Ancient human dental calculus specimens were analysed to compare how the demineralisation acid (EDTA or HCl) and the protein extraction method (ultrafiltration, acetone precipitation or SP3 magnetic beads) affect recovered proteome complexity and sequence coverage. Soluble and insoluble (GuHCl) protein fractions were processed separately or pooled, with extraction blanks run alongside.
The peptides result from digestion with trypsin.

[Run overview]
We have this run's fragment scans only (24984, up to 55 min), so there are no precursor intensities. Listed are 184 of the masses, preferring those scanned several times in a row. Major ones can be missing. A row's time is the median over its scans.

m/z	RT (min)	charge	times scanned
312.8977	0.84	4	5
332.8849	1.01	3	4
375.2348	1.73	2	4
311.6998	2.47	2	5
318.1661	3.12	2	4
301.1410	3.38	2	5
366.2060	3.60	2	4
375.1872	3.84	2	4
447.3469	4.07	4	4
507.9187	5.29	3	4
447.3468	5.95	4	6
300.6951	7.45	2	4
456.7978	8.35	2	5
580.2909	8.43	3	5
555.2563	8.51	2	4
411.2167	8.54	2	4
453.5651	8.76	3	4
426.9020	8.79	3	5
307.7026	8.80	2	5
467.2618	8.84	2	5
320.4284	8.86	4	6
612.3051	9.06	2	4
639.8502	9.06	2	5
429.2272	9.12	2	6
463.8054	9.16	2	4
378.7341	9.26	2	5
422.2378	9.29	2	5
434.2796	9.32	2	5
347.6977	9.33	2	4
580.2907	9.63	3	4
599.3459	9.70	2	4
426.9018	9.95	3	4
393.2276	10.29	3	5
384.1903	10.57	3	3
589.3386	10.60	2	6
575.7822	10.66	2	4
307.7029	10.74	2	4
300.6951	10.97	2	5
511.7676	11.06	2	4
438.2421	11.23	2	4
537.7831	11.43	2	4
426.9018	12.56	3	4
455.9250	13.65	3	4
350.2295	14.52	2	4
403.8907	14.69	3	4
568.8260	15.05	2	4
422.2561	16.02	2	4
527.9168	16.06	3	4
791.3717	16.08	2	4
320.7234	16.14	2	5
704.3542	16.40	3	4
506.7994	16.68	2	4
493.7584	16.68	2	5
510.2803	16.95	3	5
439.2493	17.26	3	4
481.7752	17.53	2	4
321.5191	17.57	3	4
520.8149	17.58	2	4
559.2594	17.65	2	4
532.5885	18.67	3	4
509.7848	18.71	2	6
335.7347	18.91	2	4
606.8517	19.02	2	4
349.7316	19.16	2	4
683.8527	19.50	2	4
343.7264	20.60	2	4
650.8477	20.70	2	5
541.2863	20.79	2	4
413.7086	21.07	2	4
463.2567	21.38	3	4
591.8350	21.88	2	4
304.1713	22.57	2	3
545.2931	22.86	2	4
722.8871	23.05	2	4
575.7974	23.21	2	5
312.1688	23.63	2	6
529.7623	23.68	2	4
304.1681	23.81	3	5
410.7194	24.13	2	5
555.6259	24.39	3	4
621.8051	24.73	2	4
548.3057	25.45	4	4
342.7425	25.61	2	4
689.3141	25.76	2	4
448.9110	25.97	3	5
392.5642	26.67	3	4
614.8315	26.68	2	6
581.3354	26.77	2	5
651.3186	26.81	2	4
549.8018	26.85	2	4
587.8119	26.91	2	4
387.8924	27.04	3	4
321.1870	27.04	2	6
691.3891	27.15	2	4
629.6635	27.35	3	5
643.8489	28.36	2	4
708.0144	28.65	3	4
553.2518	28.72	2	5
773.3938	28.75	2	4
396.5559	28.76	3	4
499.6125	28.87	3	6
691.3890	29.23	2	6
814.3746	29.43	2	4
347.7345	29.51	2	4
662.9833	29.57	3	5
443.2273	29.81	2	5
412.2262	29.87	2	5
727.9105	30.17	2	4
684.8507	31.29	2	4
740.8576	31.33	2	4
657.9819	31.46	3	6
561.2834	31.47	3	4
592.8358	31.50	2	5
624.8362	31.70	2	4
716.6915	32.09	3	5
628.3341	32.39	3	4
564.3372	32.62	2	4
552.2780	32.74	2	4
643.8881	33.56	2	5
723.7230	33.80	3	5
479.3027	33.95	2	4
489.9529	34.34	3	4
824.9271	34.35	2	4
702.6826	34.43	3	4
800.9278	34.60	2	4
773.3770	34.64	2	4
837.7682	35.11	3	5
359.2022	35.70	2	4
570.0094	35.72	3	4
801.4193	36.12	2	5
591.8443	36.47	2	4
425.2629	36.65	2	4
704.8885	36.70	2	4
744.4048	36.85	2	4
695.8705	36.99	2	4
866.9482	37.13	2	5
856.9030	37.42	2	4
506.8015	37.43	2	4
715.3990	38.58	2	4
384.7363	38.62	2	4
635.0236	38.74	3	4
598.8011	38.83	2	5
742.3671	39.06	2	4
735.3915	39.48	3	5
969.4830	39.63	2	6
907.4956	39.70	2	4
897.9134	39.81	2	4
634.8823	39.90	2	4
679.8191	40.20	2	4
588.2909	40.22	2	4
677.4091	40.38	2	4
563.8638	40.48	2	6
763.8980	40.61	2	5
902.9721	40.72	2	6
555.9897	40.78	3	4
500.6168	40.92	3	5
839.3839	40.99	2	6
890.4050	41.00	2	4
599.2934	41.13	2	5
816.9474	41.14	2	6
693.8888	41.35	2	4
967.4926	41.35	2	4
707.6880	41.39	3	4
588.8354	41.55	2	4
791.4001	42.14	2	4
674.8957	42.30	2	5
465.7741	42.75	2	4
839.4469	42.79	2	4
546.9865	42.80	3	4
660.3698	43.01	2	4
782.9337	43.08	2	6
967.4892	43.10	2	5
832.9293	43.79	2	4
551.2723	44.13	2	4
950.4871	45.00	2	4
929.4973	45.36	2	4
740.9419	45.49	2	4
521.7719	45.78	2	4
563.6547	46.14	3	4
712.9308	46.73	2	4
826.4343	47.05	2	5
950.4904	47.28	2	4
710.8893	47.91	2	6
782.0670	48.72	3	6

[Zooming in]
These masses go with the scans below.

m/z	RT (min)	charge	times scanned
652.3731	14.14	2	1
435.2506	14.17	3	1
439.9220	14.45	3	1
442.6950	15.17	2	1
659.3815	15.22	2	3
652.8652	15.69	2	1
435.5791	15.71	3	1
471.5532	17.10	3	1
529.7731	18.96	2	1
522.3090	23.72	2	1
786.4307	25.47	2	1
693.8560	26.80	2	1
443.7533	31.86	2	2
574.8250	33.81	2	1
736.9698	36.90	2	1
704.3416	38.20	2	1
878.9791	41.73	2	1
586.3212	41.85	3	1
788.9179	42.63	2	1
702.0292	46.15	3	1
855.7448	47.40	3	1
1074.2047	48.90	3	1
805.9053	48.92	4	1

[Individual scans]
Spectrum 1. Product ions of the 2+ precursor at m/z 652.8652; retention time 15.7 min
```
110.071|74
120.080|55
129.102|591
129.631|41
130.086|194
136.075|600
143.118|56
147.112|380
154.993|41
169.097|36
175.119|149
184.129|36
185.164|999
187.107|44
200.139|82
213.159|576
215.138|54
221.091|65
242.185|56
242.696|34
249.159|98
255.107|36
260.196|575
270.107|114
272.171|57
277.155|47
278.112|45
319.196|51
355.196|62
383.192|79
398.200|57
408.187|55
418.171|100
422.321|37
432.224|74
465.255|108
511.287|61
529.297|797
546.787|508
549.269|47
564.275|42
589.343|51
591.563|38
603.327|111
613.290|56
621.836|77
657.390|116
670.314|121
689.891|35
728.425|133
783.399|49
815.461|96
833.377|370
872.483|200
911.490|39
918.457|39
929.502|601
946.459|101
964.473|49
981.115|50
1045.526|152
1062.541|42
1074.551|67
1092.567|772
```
Peak labels:
129.102 y1-H2O
130.086 y1-NH3
136.075 Y immonium
147.112 y1
185.164 a2
200.139 AK internal
213.159 b2
221.091 YG internal
242.185 y2-H2O
249.159 LY-CO internal
260.196 y2
270.107 PGN[+0.9840] internal
277.155 LY internal
278.112 YGG internal
383.192 PGN[+0.9840]I internal
398.200 KPGN[+0.9840] internal
465.255 y10(2+)
529.297 y5
546.787 y11(2+)
603.327 y12(2+)
657.390 y6
728.425 y7
815.461 y8
872.483 y9
911.490 y10-H2O
929.502 y10
1045.526 b11
1074.551 y11-H2O
1092.567 y11
First choice: VLYGGSAKPGN[+0.9840]IK, 98%

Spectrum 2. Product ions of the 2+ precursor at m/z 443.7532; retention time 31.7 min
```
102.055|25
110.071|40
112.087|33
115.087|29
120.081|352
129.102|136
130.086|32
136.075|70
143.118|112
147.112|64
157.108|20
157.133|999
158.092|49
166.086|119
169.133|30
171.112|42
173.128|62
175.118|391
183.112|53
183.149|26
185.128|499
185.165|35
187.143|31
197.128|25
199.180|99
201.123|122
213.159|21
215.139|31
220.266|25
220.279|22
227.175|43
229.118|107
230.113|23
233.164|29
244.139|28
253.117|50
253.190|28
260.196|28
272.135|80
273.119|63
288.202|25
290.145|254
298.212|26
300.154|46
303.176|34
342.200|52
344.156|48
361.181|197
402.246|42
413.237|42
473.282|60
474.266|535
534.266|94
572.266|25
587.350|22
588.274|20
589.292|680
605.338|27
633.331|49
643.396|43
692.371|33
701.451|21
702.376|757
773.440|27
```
Peak labels:
112.087 R-NH3 immonium
157.108 y1-H2O
157.133 a2
158.092 y1-NH3
175.118 y1
185.128 b2
199.180 LL-CO internal
201.123 LD-CO internal
227.175 LL internal
229.118 LD internal
272.135 y2-H2O
273.119 y2-NH3
290.145 y2
298.212 b3
300.154 DLA internal
342.200 LLD internal
344.156 y3-NH3
361.181 y3
413.237 b4
474.266 y4
572.266 y5-NH3
589.292 y5
702.376 y6
First choice: ALLDLADR, 95%

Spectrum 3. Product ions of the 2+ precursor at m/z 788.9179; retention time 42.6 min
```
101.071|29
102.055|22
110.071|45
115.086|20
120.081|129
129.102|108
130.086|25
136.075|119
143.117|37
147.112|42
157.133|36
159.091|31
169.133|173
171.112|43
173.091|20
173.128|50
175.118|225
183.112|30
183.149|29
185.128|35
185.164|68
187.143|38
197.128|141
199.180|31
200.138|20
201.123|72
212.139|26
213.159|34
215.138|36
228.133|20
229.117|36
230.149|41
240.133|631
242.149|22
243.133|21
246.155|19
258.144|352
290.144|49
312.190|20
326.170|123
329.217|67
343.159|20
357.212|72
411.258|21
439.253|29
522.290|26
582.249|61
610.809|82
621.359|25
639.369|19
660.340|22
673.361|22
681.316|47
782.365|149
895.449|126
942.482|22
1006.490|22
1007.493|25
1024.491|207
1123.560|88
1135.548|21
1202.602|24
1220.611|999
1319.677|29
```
Peak labels:
102.055 E immonium
136.075 Y immonium
169.133 VP-CO internal
173.128 SI-CO internal
175.118 y1
183.112 SI-H2O internal
185.164 IV-CO internal
187.143 IT-CO internal
197.128 VP internal
201.123 SI internal
213.159 IV internal
215.138 IT internal
229.117 VE internal
230.149 a3
240.133 b3-H2O
243.133 EI internal
258.144 b3
290.144 y2
326.170 PVE internal
329.217 a4
357.212 b4
439.253 PVEI internal
582.249 y4
610.809 y10(2+)
639.369 PVEITV internal
660.340 y11(2+)
681.316 y5
782.365 y6
895.449 y7
1024.491 y8
1123.560 y9
1202.602 y10-H2O
1220.611 y10
1319.677 y11
First choice: GSIVPVEITVYEDR, 99%

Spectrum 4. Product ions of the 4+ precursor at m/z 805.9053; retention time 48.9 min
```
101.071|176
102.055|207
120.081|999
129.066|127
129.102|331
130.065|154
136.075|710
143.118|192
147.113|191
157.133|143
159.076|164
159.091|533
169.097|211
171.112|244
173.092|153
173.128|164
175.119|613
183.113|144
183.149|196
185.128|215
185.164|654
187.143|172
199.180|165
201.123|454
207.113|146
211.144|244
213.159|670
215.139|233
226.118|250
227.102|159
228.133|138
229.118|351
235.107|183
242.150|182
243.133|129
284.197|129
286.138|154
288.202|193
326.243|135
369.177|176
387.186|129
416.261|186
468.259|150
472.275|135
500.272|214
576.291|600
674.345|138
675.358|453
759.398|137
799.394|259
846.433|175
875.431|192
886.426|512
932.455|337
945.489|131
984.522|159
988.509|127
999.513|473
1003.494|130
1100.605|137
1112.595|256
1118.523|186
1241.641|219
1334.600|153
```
Peak labels:
101.071 Q immonium
102.055 E immonium
136.075 Y immonium
159.091 W immonium
175.119 y1
185.164 a2
213.159 b2
242.150 AIG internal
284.197 VIA internal
288.202 y2
326.243 b3
416.261 y4
468.259 PIWA internal
576.291 y5
675.358 y6
932.455 y8
1003.494 y9
1118.523 y10
1334.600 y12
First choice: IVIAYEPIWAIGTGETATSEDAQEVC[+57.0215]GAIR, 90%

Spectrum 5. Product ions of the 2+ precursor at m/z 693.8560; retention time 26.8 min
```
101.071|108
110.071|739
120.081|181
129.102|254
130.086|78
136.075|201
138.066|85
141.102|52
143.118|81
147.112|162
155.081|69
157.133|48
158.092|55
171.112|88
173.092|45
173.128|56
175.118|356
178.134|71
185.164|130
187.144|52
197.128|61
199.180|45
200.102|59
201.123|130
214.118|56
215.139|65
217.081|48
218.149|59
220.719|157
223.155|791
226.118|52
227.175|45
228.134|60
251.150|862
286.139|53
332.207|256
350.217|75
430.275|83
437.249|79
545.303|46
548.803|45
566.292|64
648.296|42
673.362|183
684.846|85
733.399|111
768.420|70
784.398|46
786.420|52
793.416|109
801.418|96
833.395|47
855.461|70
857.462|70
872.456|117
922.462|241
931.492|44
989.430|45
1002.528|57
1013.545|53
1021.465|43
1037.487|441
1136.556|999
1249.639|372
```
Peak labels:
101.071 Q immonium
110.071 H immonium
136.075 Y immonium
158.092 y1-NH3
175.118 y1
223.155 a2
228.134 VQ internal
251.150 b2
332.207 b3-H2O
350.217 b3
437.249 y3
566.292 y4
684.846 precursor-H2O(2+)
793.416 y6
922.462 y7
1037.487 y8
1136.556 y9
1249.639 y10
First choice: HLVDEVQEVYR, 99%

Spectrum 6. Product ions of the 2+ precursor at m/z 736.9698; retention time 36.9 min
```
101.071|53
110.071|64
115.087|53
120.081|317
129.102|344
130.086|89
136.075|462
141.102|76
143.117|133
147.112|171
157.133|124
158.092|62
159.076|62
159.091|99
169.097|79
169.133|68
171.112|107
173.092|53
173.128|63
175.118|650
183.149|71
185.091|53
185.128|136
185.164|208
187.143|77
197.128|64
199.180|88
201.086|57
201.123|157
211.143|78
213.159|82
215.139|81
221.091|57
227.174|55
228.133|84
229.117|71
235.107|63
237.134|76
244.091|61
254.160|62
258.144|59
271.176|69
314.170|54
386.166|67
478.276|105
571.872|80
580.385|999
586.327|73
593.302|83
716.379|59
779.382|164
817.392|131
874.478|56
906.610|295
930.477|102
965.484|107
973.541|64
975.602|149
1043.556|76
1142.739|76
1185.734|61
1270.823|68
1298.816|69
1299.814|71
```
Peak labels:
157.133 a2
158.092 y1-NH3
175.118 y1
185.128 b2
271.176 y2-NH3
314.170 b3
571.872 y10-NH3(2+)
580.385 y10(2+)
906.610 y8
975.602 b9
1142.739 y10-NH3
1185.734 b11
1270.823 a12
1298.816 b12
1299.814 b12 M+1
First choice: LAEPRPLVVPILR, 99%

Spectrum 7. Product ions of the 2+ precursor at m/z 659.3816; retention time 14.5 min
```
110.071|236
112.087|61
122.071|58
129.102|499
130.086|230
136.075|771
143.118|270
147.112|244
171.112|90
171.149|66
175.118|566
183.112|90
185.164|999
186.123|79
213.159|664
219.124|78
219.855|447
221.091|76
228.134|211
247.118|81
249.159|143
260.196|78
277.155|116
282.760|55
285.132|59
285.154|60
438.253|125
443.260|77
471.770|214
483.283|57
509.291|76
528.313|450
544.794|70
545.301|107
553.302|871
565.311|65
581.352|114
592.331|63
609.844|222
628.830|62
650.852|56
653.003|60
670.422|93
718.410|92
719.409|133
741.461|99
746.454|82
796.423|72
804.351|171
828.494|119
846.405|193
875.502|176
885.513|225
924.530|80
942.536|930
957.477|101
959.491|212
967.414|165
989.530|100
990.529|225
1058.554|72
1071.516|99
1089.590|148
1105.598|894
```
Relative to scan 1, the neutral mass is about 13.03 Da heavier. The peaks in common include that scan's b2, y1 and y2. Moved by the same mass: that scan's b11 to 1058.554, y6 to 670.422, y7 to 741.461, y8 to 828.494, y9 to 885.513.
Peak labels:
129.102 y1-H2O
130.086 y1-NH3
136.075 Y immonium
147.112 y1
185.164 a2
213.159 b2
221.091 YG internal
228.134 NI internal
249.159 LY-CO internal
260.196 y2
277.155 LY internal
285.154 GNI internal
443.260 y9(2+)
471.770 y10(2+)
528.313 y5
544.794 y11-NH3(2+)
553.302 y11(2+)
609.844 y12(2+)
670.422 y6
741.461 y7
828.494 y8
885.513 y9
924.530 y10-H2O
942.536 y10
1058.554 b11
1105.598 y11
First choice: VLYGGSAK[+14.0157]PGNIK, 90%

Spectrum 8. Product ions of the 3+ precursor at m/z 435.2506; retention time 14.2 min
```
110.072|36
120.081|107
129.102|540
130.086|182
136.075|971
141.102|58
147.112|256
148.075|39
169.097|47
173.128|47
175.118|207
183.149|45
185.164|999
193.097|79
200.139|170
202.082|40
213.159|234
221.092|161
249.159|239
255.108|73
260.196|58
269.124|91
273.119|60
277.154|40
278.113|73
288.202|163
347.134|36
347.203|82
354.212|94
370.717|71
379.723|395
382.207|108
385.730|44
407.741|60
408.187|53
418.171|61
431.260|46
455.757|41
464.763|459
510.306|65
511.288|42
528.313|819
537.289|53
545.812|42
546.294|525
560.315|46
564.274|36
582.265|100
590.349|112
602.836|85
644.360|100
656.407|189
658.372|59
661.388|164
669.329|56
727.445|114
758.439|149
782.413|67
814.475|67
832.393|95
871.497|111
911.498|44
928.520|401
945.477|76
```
Compared with scan 1, this peptide measures about 0.99 Da lighter. The peaks in common include scan 1's b2, y1 and y2. Shifted by that mass: that scan's y5 to 528.313, y6 to 656.407, y7 to 727.445, y8 to 814.475, y9 to 871.497.
Peak labels:
129.102 y1-H2O
130.086 y1-NH3
136.075 Y immonium
147.112 y1
185.164 a2
193.097 YG-CO internal
200.139 AK internal
202.082 GGS internal
213.159 b2
221.092 YG internal
249.159 LY-CO internal
260.196 y2
269.124 PGN internal
273.119 GGSA internal
277.154 LY internal
278.113 YGG internal
354.212 AKPG internal
382.207 PGNI internal
407.741 y8(2+)
431.260 y4
455.757 y10-H2O(2+)
464.763 y10(2+)
511.288 y5-NH3
528.313 y5
537.289 y11-H2O(2+)
546.294 y11(2+)
602.836 y12(2+)
656.407 y6
727.445 y7
814.475 y8
871.497 y9
911.498 y10-NH3
928.520 y10
First choice: VLYGGSAKPGNIK, 99%

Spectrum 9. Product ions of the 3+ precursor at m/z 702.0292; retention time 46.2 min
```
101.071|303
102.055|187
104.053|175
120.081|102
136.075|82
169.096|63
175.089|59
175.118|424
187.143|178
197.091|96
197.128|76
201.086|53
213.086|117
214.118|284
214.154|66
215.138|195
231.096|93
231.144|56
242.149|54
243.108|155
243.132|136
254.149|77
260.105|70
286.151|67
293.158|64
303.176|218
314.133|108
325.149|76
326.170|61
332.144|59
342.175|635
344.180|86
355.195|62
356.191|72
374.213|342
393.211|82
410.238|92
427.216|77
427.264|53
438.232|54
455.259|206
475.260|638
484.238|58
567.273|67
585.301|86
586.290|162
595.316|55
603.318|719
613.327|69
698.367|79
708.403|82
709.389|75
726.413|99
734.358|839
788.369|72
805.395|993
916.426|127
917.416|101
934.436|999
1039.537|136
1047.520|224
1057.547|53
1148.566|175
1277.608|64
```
Peak labels: none
First choice: no peptide assigned

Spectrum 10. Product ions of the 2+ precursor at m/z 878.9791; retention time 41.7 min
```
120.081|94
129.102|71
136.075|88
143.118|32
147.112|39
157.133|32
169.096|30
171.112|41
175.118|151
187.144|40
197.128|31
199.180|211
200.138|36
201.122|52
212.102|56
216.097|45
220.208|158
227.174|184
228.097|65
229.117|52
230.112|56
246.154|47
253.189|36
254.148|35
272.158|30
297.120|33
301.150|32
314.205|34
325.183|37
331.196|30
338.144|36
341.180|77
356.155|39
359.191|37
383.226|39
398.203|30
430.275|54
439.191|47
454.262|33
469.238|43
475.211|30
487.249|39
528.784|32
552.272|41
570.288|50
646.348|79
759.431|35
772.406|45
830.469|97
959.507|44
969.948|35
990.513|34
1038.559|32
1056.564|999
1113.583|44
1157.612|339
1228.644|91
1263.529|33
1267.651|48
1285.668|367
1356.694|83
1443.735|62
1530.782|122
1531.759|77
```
Peak labels:
175.118 y1
199.180 a2
201.122 LS internal
212.102 GAT-H2O internal
216.097 SAG internal
227.174 b2
230.112 GAT internal
246.154 y2
254.148 ALS-H2O internal
272.158 ALS internal
301.150 AGAT internal
314.205 b3
359.191 LSSA internal
383.226 b4-H2O
430.275 y4
454.262 b5-H2O
528.784 y10(2+)
646.348 y6
759.431 y7
830.469 y8
959.507 y9
1038.559 y10-H2O
1056.564 y10
1157.612 y11
1228.644 y12
1267.651 y13-H2O
1285.668 y13
1356.694 y14
1443.735 y15
First choice: ILSSAGATPEALSEALAR, 99%

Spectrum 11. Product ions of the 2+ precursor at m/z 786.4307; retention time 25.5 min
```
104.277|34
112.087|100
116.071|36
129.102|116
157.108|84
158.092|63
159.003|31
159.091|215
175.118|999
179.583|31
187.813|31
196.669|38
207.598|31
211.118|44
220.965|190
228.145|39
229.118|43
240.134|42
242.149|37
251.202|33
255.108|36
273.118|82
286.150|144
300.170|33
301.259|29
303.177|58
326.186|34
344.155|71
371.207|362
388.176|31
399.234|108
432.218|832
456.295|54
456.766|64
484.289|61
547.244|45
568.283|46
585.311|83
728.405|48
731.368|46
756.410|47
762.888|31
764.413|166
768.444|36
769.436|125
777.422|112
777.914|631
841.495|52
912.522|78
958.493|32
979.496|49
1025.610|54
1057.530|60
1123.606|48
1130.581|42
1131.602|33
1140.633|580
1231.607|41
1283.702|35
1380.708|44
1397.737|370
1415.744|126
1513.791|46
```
Peak labels:
112.087 R-NH3 immonium
157.108 y1-H2O
158.092 y1-NH3
175.118 y1
211.118 b2-NH3
228.145 b2
229.118 LD internal
273.118 y2-NH3
344.155 y3-NH3
432.218 y4
456.766 b9(2+)
547.244 y5
728.405 b7
731.368 y7
777.422 precursor-H2O(2+)
777.914 precursor-NH3(2+)
841.495 b8
912.522 b9
958.493 y9
1025.610 b10
1123.606 b11-NH3
1130.581 y11
1140.633 b11
1380.708 b14-NH3
1397.737 b14
1415.744 y14
First choice: RAITTANLALDAADR, 99%

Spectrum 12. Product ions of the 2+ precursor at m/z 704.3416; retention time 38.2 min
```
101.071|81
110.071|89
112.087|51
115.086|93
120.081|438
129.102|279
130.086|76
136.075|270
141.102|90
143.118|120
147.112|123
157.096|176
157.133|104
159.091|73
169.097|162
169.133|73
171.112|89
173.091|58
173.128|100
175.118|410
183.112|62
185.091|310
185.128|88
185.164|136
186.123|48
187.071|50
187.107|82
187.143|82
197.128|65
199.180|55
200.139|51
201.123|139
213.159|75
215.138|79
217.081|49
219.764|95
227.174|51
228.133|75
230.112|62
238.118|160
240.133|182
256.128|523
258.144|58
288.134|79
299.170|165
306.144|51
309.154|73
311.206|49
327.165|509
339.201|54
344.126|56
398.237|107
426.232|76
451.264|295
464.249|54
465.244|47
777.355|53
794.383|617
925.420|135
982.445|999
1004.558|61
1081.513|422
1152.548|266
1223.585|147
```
Peak labels:
112.087 R-NH3 immonium
120.081 F immonium
141.102 PA-CO internal
143.118 AV-CO internal
157.096 a2
169.097 PA internal
171.112 AV internal
175.118 y1
185.091 b2
228.133 a3
238.118 b3-H2O
240.133 PAA internal
256.128 b3
299.170 a4
309.154 b4-H2O
327.165 b4
339.201 PAAV internal
398.237 a5
426.232 b5
465.244 b6-H2O
777.355 y6-NH3
794.383 y6
925.420 y7
982.445 y8
1081.513 y9
1152.548 y10
1223.585 y11
First choice: SPAAVGMPM[+15.9949]DLFR, 99%

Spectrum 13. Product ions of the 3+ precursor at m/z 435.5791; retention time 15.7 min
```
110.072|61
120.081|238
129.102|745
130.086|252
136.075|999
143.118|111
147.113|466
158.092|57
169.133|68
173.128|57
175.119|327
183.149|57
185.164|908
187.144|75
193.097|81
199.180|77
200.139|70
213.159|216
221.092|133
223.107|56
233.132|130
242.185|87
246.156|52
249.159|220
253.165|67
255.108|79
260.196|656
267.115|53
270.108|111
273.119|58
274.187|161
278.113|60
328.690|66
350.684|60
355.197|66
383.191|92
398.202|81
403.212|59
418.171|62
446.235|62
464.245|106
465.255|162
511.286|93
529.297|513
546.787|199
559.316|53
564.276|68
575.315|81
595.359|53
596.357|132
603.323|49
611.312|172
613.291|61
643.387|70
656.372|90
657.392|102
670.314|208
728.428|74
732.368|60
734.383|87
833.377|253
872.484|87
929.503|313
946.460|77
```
The same neutral mass as scan 1, at another charge and at about the same time. Shared peaks include scan 1's y5, y6, y7, y9, y10, y10(2+), y11(2+) and y12(2+).
Peak labels:
129.102 y1-H2O
130.086 y1-NH3
136.075 Y immonium
147.113 y1
185.164 a2
193.097 YG-CO internal
200.139 AK internal
213.159 b2
221.092 YG internal
242.185 y2-H2O
260.196 y2
270.108 PGN[+0.9840] internal
273.119 GGSA internal
278.113 YGG internal
383.191 PGN[+0.9840]I internal
398.202 KPGN[+0.9840] internal
465.255 y10(2+)
529.297 y5
546.787 y11(2+)
603.323 y12(2+)
657.392 y6
728.428 y7
872.484 y9
929.503 y10
First choice: VLYGGSAKPGN[+0.9840]IK, 98%

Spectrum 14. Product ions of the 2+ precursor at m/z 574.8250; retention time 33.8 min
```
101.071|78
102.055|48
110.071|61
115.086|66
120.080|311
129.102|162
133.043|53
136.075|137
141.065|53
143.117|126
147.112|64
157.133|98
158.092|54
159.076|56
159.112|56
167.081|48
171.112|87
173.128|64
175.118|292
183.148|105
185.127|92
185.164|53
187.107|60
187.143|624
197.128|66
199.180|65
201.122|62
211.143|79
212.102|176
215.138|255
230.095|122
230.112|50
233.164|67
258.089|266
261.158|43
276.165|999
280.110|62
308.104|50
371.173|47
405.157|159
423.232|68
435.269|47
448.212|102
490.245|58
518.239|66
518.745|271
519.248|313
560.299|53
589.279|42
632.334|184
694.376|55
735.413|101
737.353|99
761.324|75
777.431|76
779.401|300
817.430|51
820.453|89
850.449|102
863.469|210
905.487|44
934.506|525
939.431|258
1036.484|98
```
Peak labels:
120.080 F immonium
158.092 y1-NH3
175.118 y1
187.143 a2
197.128 b2-H2O
215.138 b2
423.232 y8-H2O(2+)
435.269 y3
735.413 y6
863.469 y8
934.506 y9
First choice: TLAGASNVLFR, 99%

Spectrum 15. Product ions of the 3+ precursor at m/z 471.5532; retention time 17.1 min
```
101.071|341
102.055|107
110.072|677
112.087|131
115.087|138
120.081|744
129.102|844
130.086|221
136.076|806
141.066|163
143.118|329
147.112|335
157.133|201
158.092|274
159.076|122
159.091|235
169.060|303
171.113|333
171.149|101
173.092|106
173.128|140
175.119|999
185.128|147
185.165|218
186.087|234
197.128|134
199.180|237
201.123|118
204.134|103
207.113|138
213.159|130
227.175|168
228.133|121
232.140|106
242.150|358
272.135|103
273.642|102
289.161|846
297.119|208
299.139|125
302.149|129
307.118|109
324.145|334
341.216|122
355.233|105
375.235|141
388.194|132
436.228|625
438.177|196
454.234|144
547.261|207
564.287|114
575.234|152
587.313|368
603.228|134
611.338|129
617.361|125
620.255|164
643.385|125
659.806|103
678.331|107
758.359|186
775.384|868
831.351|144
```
Peak labels:
101.071 Q immonium
102.055 a1
110.072 H immonium
112.087 R-NH3 immonium
120.081 F immonium
158.092 y1-NH3
159.076 a2
159.091 W immonium
169.060 b2-H2O
175.119 y1
186.087 GQ internal
232.140 y2
272.135 y3-NH3
289.161 y3
297.119 b3-H2O
324.145 WH internal
388.194 y7(2+)
436.228 y4
547.261 y5-NH3
564.287 y5
620.255 b5-H2O
678.331 y6
758.359 y7-NH3
775.384 y7
831.351 b7-H2O
First choice: EGQWHPNQFGGR, 99%

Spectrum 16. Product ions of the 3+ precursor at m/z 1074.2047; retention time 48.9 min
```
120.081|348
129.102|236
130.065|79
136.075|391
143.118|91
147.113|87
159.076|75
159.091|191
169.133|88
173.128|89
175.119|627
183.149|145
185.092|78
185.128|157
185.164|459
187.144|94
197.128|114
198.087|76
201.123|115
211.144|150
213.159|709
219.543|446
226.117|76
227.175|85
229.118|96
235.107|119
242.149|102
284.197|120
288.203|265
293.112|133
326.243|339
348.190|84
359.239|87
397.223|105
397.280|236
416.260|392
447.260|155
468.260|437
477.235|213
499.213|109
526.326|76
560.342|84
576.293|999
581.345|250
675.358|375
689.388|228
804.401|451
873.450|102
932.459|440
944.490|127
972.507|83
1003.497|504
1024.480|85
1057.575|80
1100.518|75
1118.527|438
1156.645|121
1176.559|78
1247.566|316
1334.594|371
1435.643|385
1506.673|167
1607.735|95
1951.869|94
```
Same neutral mass as scan 4, at another charge and at about the same time. Recurring here: that scan's y2, y4, y5, y6, y8, y9, y10 and y12.
Peak labels:
136.075 Y immonium
159.076 GT internal
159.091 W immonium
175.119 y1
183.149 PI-CO internal
185.128 IA internal
185.164 a2
201.123 EV-CO internal
211.144 PI internal
213.159 b2
229.118 EV internal
235.107 AY internal
242.149 AIG internal
284.197 VIA internal
288.203 y2
293.112 YE internal
326.243 b3
348.190 IAY internal
359.239 y3
397.223 PIW internal
397.280 b4
416.260 y4
447.260 VIAY internal
468.260 PIWA internal
477.235 IAYE internal
560.342 b5
576.293 y5
581.345 PIWAI internal
675.358 y6
689.388 b6
804.401 y7
932.459 y8
1003.497 y9
1100.518 y10-H2O
1118.527 y10
1156.645 b10
1247.566 y11
1334.594 y12
1435.643 y13
1506.673 y14
1607.735 y15
1951.869 y19
First choice: IVIAYEPIWAIGTGETATSEDAQEVC[+57.0215]GAIR, 99%

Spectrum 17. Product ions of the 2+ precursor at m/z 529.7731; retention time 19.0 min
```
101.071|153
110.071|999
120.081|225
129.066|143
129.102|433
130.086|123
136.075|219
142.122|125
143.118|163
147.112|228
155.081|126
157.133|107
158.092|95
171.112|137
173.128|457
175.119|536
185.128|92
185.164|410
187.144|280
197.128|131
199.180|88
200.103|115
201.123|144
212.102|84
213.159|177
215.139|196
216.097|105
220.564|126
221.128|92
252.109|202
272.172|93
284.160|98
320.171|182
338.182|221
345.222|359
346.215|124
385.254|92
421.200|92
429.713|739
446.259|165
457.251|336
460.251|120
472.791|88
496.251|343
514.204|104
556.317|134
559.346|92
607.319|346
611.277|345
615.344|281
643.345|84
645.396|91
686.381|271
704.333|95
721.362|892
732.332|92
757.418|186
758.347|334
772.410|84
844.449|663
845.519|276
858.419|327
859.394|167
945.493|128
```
Peak labels:
110.071 H immonium
120.081 F immonium
143.118 IG-CO internal
158.092 y1-NH3
171.112 IG internal
173.128 a2
175.119 y1
201.123 b2
252.109 HN internal
320.171 b3-H2O
338.182 b3
345.222 y3
421.200 y7-NH3(2+)
429.713 y7(2+)
460.251 y4
514.204 HNFD internal
607.319 y5
704.333 y6-NH3
721.362 y6
858.419 y7
First choice: SLHNFDIGR, 99%

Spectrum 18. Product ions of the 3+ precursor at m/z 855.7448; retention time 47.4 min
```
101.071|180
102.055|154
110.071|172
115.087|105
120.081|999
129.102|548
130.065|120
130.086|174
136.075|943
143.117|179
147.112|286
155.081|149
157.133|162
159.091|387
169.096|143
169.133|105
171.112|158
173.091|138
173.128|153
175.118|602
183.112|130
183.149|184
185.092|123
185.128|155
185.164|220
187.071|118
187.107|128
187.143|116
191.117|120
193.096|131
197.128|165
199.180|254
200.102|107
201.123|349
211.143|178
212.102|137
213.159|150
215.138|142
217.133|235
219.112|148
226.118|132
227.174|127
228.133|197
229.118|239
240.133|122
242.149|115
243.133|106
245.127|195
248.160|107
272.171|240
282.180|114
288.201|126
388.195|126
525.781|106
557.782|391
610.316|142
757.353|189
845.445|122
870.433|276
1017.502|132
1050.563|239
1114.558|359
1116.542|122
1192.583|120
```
Peak labels:
101.071 Q immonium
102.055 E immonium
120.081 F immonium
129.102 y1-H2O
130.086 y1-NH3
136.075 Y immonium
147.112 y1
155.081 b2-H2O
159.091 W immonium
173.091 b2
212.102 b3-H2O
248.160 y2
525.781 y9-CH4SO(2+)
557.782 y9(2+)
610.316 y5
757.353 y6
870.433 y7
1017.502 y8
1050.563 y9-CH4SO
1114.558 y9
First choice: ATGWTVESVQGYGNPFLM[+15.9949]FNTTK as its M+1 isotope, 90%

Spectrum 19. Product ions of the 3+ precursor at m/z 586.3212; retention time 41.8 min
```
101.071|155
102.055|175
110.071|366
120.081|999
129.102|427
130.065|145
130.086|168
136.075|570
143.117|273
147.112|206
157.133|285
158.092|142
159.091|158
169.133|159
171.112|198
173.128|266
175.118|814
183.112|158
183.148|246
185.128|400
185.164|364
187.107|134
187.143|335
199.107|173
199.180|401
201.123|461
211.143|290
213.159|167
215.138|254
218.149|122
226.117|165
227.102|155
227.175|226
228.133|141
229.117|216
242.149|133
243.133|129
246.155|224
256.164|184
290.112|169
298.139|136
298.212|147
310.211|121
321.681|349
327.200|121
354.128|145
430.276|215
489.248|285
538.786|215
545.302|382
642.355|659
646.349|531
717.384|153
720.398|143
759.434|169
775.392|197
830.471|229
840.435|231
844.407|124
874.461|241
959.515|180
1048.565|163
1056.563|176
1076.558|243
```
Same neutral mass as scan 10, in a different charge state and at about the same time. Shared peaks include scan 10's y1, y2, y4, y6, y7, y8, y9 and y10.
Peak labels:
102.055 E immonium
158.092 y1-NH3
175.118 y1
199.180 a2
227.175 b2
246.155 y2
256.164 ALA internal
298.139 PEA internal
430.276 y4
646.349 y6
759.434 y7
830.471 y8
959.515 y9
1056.563 y10
First choice: ILSSAGATPEALSEALAR, 99%

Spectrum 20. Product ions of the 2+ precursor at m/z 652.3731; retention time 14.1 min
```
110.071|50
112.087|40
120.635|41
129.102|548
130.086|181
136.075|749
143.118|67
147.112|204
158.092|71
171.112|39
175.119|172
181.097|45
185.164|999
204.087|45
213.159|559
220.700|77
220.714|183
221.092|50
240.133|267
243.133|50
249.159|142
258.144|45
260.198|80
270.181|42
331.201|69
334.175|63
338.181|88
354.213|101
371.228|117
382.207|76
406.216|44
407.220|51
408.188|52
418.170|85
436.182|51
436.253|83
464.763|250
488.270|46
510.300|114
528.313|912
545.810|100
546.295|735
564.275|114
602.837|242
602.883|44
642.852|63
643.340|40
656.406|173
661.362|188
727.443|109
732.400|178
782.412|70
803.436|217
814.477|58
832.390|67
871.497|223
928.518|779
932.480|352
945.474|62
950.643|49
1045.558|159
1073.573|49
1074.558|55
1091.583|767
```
The same neutral mass as scan 8, in a different charge state and at about the same time. Recurring here: that scan's y6, y7, y8, y9, y10, y10(2+), y11(2+) and y12(2+).
Peak labels:
129.102 y1-H2O
130.086 y1-NH3
136.075 Y immonium
147.112 y1
185.164 a2
213.159 b2
221.092 YG internal
260.198 y2
334.175 LYG internal
354.213 AKPG internal
382.207 PGNI internal
436.253 y9(2+)
464.763 y10(2+)
528.313 y5
546.295 y11(2+)
602.837 y12(2+)
656.406 y6
727.443 y7
814.477 y8
871.497 y9
928.518 y10
1073.573 y11-H2O
1074.558 y11-NH3
1091.583 y11
First choice: VLYGGSAKPGNIK, 99%

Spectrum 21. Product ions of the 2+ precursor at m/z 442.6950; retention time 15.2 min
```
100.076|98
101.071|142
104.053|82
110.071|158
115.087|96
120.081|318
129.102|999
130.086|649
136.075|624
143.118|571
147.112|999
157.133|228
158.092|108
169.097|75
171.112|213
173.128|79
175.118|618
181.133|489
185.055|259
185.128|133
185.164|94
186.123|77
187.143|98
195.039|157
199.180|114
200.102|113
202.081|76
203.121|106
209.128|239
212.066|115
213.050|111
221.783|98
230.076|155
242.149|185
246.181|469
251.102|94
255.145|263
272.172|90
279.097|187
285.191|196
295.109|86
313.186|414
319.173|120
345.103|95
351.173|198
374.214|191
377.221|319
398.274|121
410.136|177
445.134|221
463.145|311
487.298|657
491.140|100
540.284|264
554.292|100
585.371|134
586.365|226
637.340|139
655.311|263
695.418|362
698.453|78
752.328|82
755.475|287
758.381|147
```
Peak labels:
104.053 M immonium
129.102 y1-H2O
130.086 y1-NH3
136.075 Y immonium
147.112 y1
202.081 a2
212.066 b2-H2O
213.050 b2-NH3
230.076 b2
246.181 y2
345.103 b3
377.221 y3
410.136 DYM internal
491.140 b4-NH3
540.284 y4
655.311 y5
752.328 y6-NH3
First choice: DNDYMVK, 98%

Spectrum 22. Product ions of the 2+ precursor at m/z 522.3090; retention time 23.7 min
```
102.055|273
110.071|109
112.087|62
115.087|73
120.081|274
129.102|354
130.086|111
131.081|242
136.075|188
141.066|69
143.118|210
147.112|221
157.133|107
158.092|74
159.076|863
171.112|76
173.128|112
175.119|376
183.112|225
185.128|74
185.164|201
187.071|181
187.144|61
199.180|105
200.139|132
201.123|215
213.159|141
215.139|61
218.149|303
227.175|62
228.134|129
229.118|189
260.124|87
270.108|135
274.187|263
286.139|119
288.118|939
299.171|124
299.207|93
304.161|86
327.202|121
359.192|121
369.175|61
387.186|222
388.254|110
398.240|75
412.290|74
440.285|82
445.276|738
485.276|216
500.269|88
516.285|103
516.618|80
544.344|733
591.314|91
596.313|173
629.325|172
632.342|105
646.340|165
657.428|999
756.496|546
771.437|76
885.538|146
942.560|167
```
Peak labels:
102.055 E immonium
129.102 y1-H2O
130.086 y1-NH3
131.081 a2
141.066 b2-H2O
143.118 GI-CO internal
147.112 y1
157.133 IA-CO internal
159.076 b2
171.112 GI internal
185.128 IA internal
185.164 VL-CO internal
187.071 GE internal
200.139 y2-H2O
201.123 y2-NH3
213.159 VL internal
218.149 y2
228.134 GGI internal
229.118 EV internal
260.124 a3
270.108 b3-H2O
286.139 GEV internal
288.118 b3
299.171 GGIA internal
327.202 LVGG internal
359.192 a4
369.175 b4-H2O
387.186 b4
388.254 y4
445.276 y5
500.269 b5
544.344 y6
657.428 y7
756.496 y8
885.538 y9
942.560 y10
First choice: TGEVLVGGIAK, 99%

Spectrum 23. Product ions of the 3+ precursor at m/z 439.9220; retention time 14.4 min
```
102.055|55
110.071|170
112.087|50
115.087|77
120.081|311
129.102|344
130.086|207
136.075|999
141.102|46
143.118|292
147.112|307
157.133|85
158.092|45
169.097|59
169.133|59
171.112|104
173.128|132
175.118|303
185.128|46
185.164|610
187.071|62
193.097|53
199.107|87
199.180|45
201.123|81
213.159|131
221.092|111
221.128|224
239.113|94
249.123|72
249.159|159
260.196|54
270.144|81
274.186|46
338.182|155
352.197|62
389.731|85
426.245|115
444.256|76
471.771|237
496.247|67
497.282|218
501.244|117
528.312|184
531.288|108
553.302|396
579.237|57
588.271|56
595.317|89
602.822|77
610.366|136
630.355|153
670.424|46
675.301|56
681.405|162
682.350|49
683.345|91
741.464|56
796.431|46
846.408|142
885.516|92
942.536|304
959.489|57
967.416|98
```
Same neutral mass as scan 7, at another charge and at about the same time. Recurring here: scan 7's y2, y5, y6, y7, y9, y10, y10(2+) and y11(2+).
Peak labels:
129.102 y1-H2O
130.086 y1-NH3
136.075 Y immonium
147.112 y1
185.164 a2
193.097 YG-CO internal
213.159 b2
221.092 YG internal
260.196 y2
444.256 b9(2+)
471.771 y10(2+)
528.312 y5
553.302 y11(2+)
670.424 y6
741.464 y7
885.516 y9
942.536 y10
First choice: VLYGGSAK[+14.0157]PGNIK, 90%

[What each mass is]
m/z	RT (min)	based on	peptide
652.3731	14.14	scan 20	VLYGGSAKPGNIK
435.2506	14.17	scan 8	VLYGGSAKPGNIK
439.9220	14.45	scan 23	VLYGGSAK[+14.0157]PGNIK
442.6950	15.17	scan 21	DNDYMVK
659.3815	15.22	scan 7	VLYGGSAK[+14.0157]PGNIK
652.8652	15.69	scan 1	VLYGGSAKPGN[+0.9840]IK
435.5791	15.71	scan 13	VLYGGSAKPGN[+0.9840]IK
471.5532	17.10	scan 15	EGQWHPNQFGGR
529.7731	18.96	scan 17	SLHNFDIGR
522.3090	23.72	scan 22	TGEVLVGGIAK
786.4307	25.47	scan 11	RAITTANLALDAADR
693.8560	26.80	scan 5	HLVDEVQEVYR
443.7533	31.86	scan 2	ALLDLADR
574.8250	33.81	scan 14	TLAGASNVLFR
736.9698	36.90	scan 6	LAEPRPLVVPILR
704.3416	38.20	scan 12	SPAAVGMPM[+15.9949]DLFR
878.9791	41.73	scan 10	ILSSAGATPEALSEALAR
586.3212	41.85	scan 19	ILSSAGATPEALSEALAR
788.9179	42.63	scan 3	GSIVPVEITVYEDR
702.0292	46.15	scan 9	unlabelled
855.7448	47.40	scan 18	ATGWTVESVQGYGNPFLM[+15.9949]FNTTK as its M+1 isotope
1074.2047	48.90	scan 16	IVIAYEPIWAIGTGETATSEDAQEVC[+57.0215]GAIR
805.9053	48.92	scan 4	IVIAYEPIWAIGTGETATSEDAQEVC[+57.0215]GAIR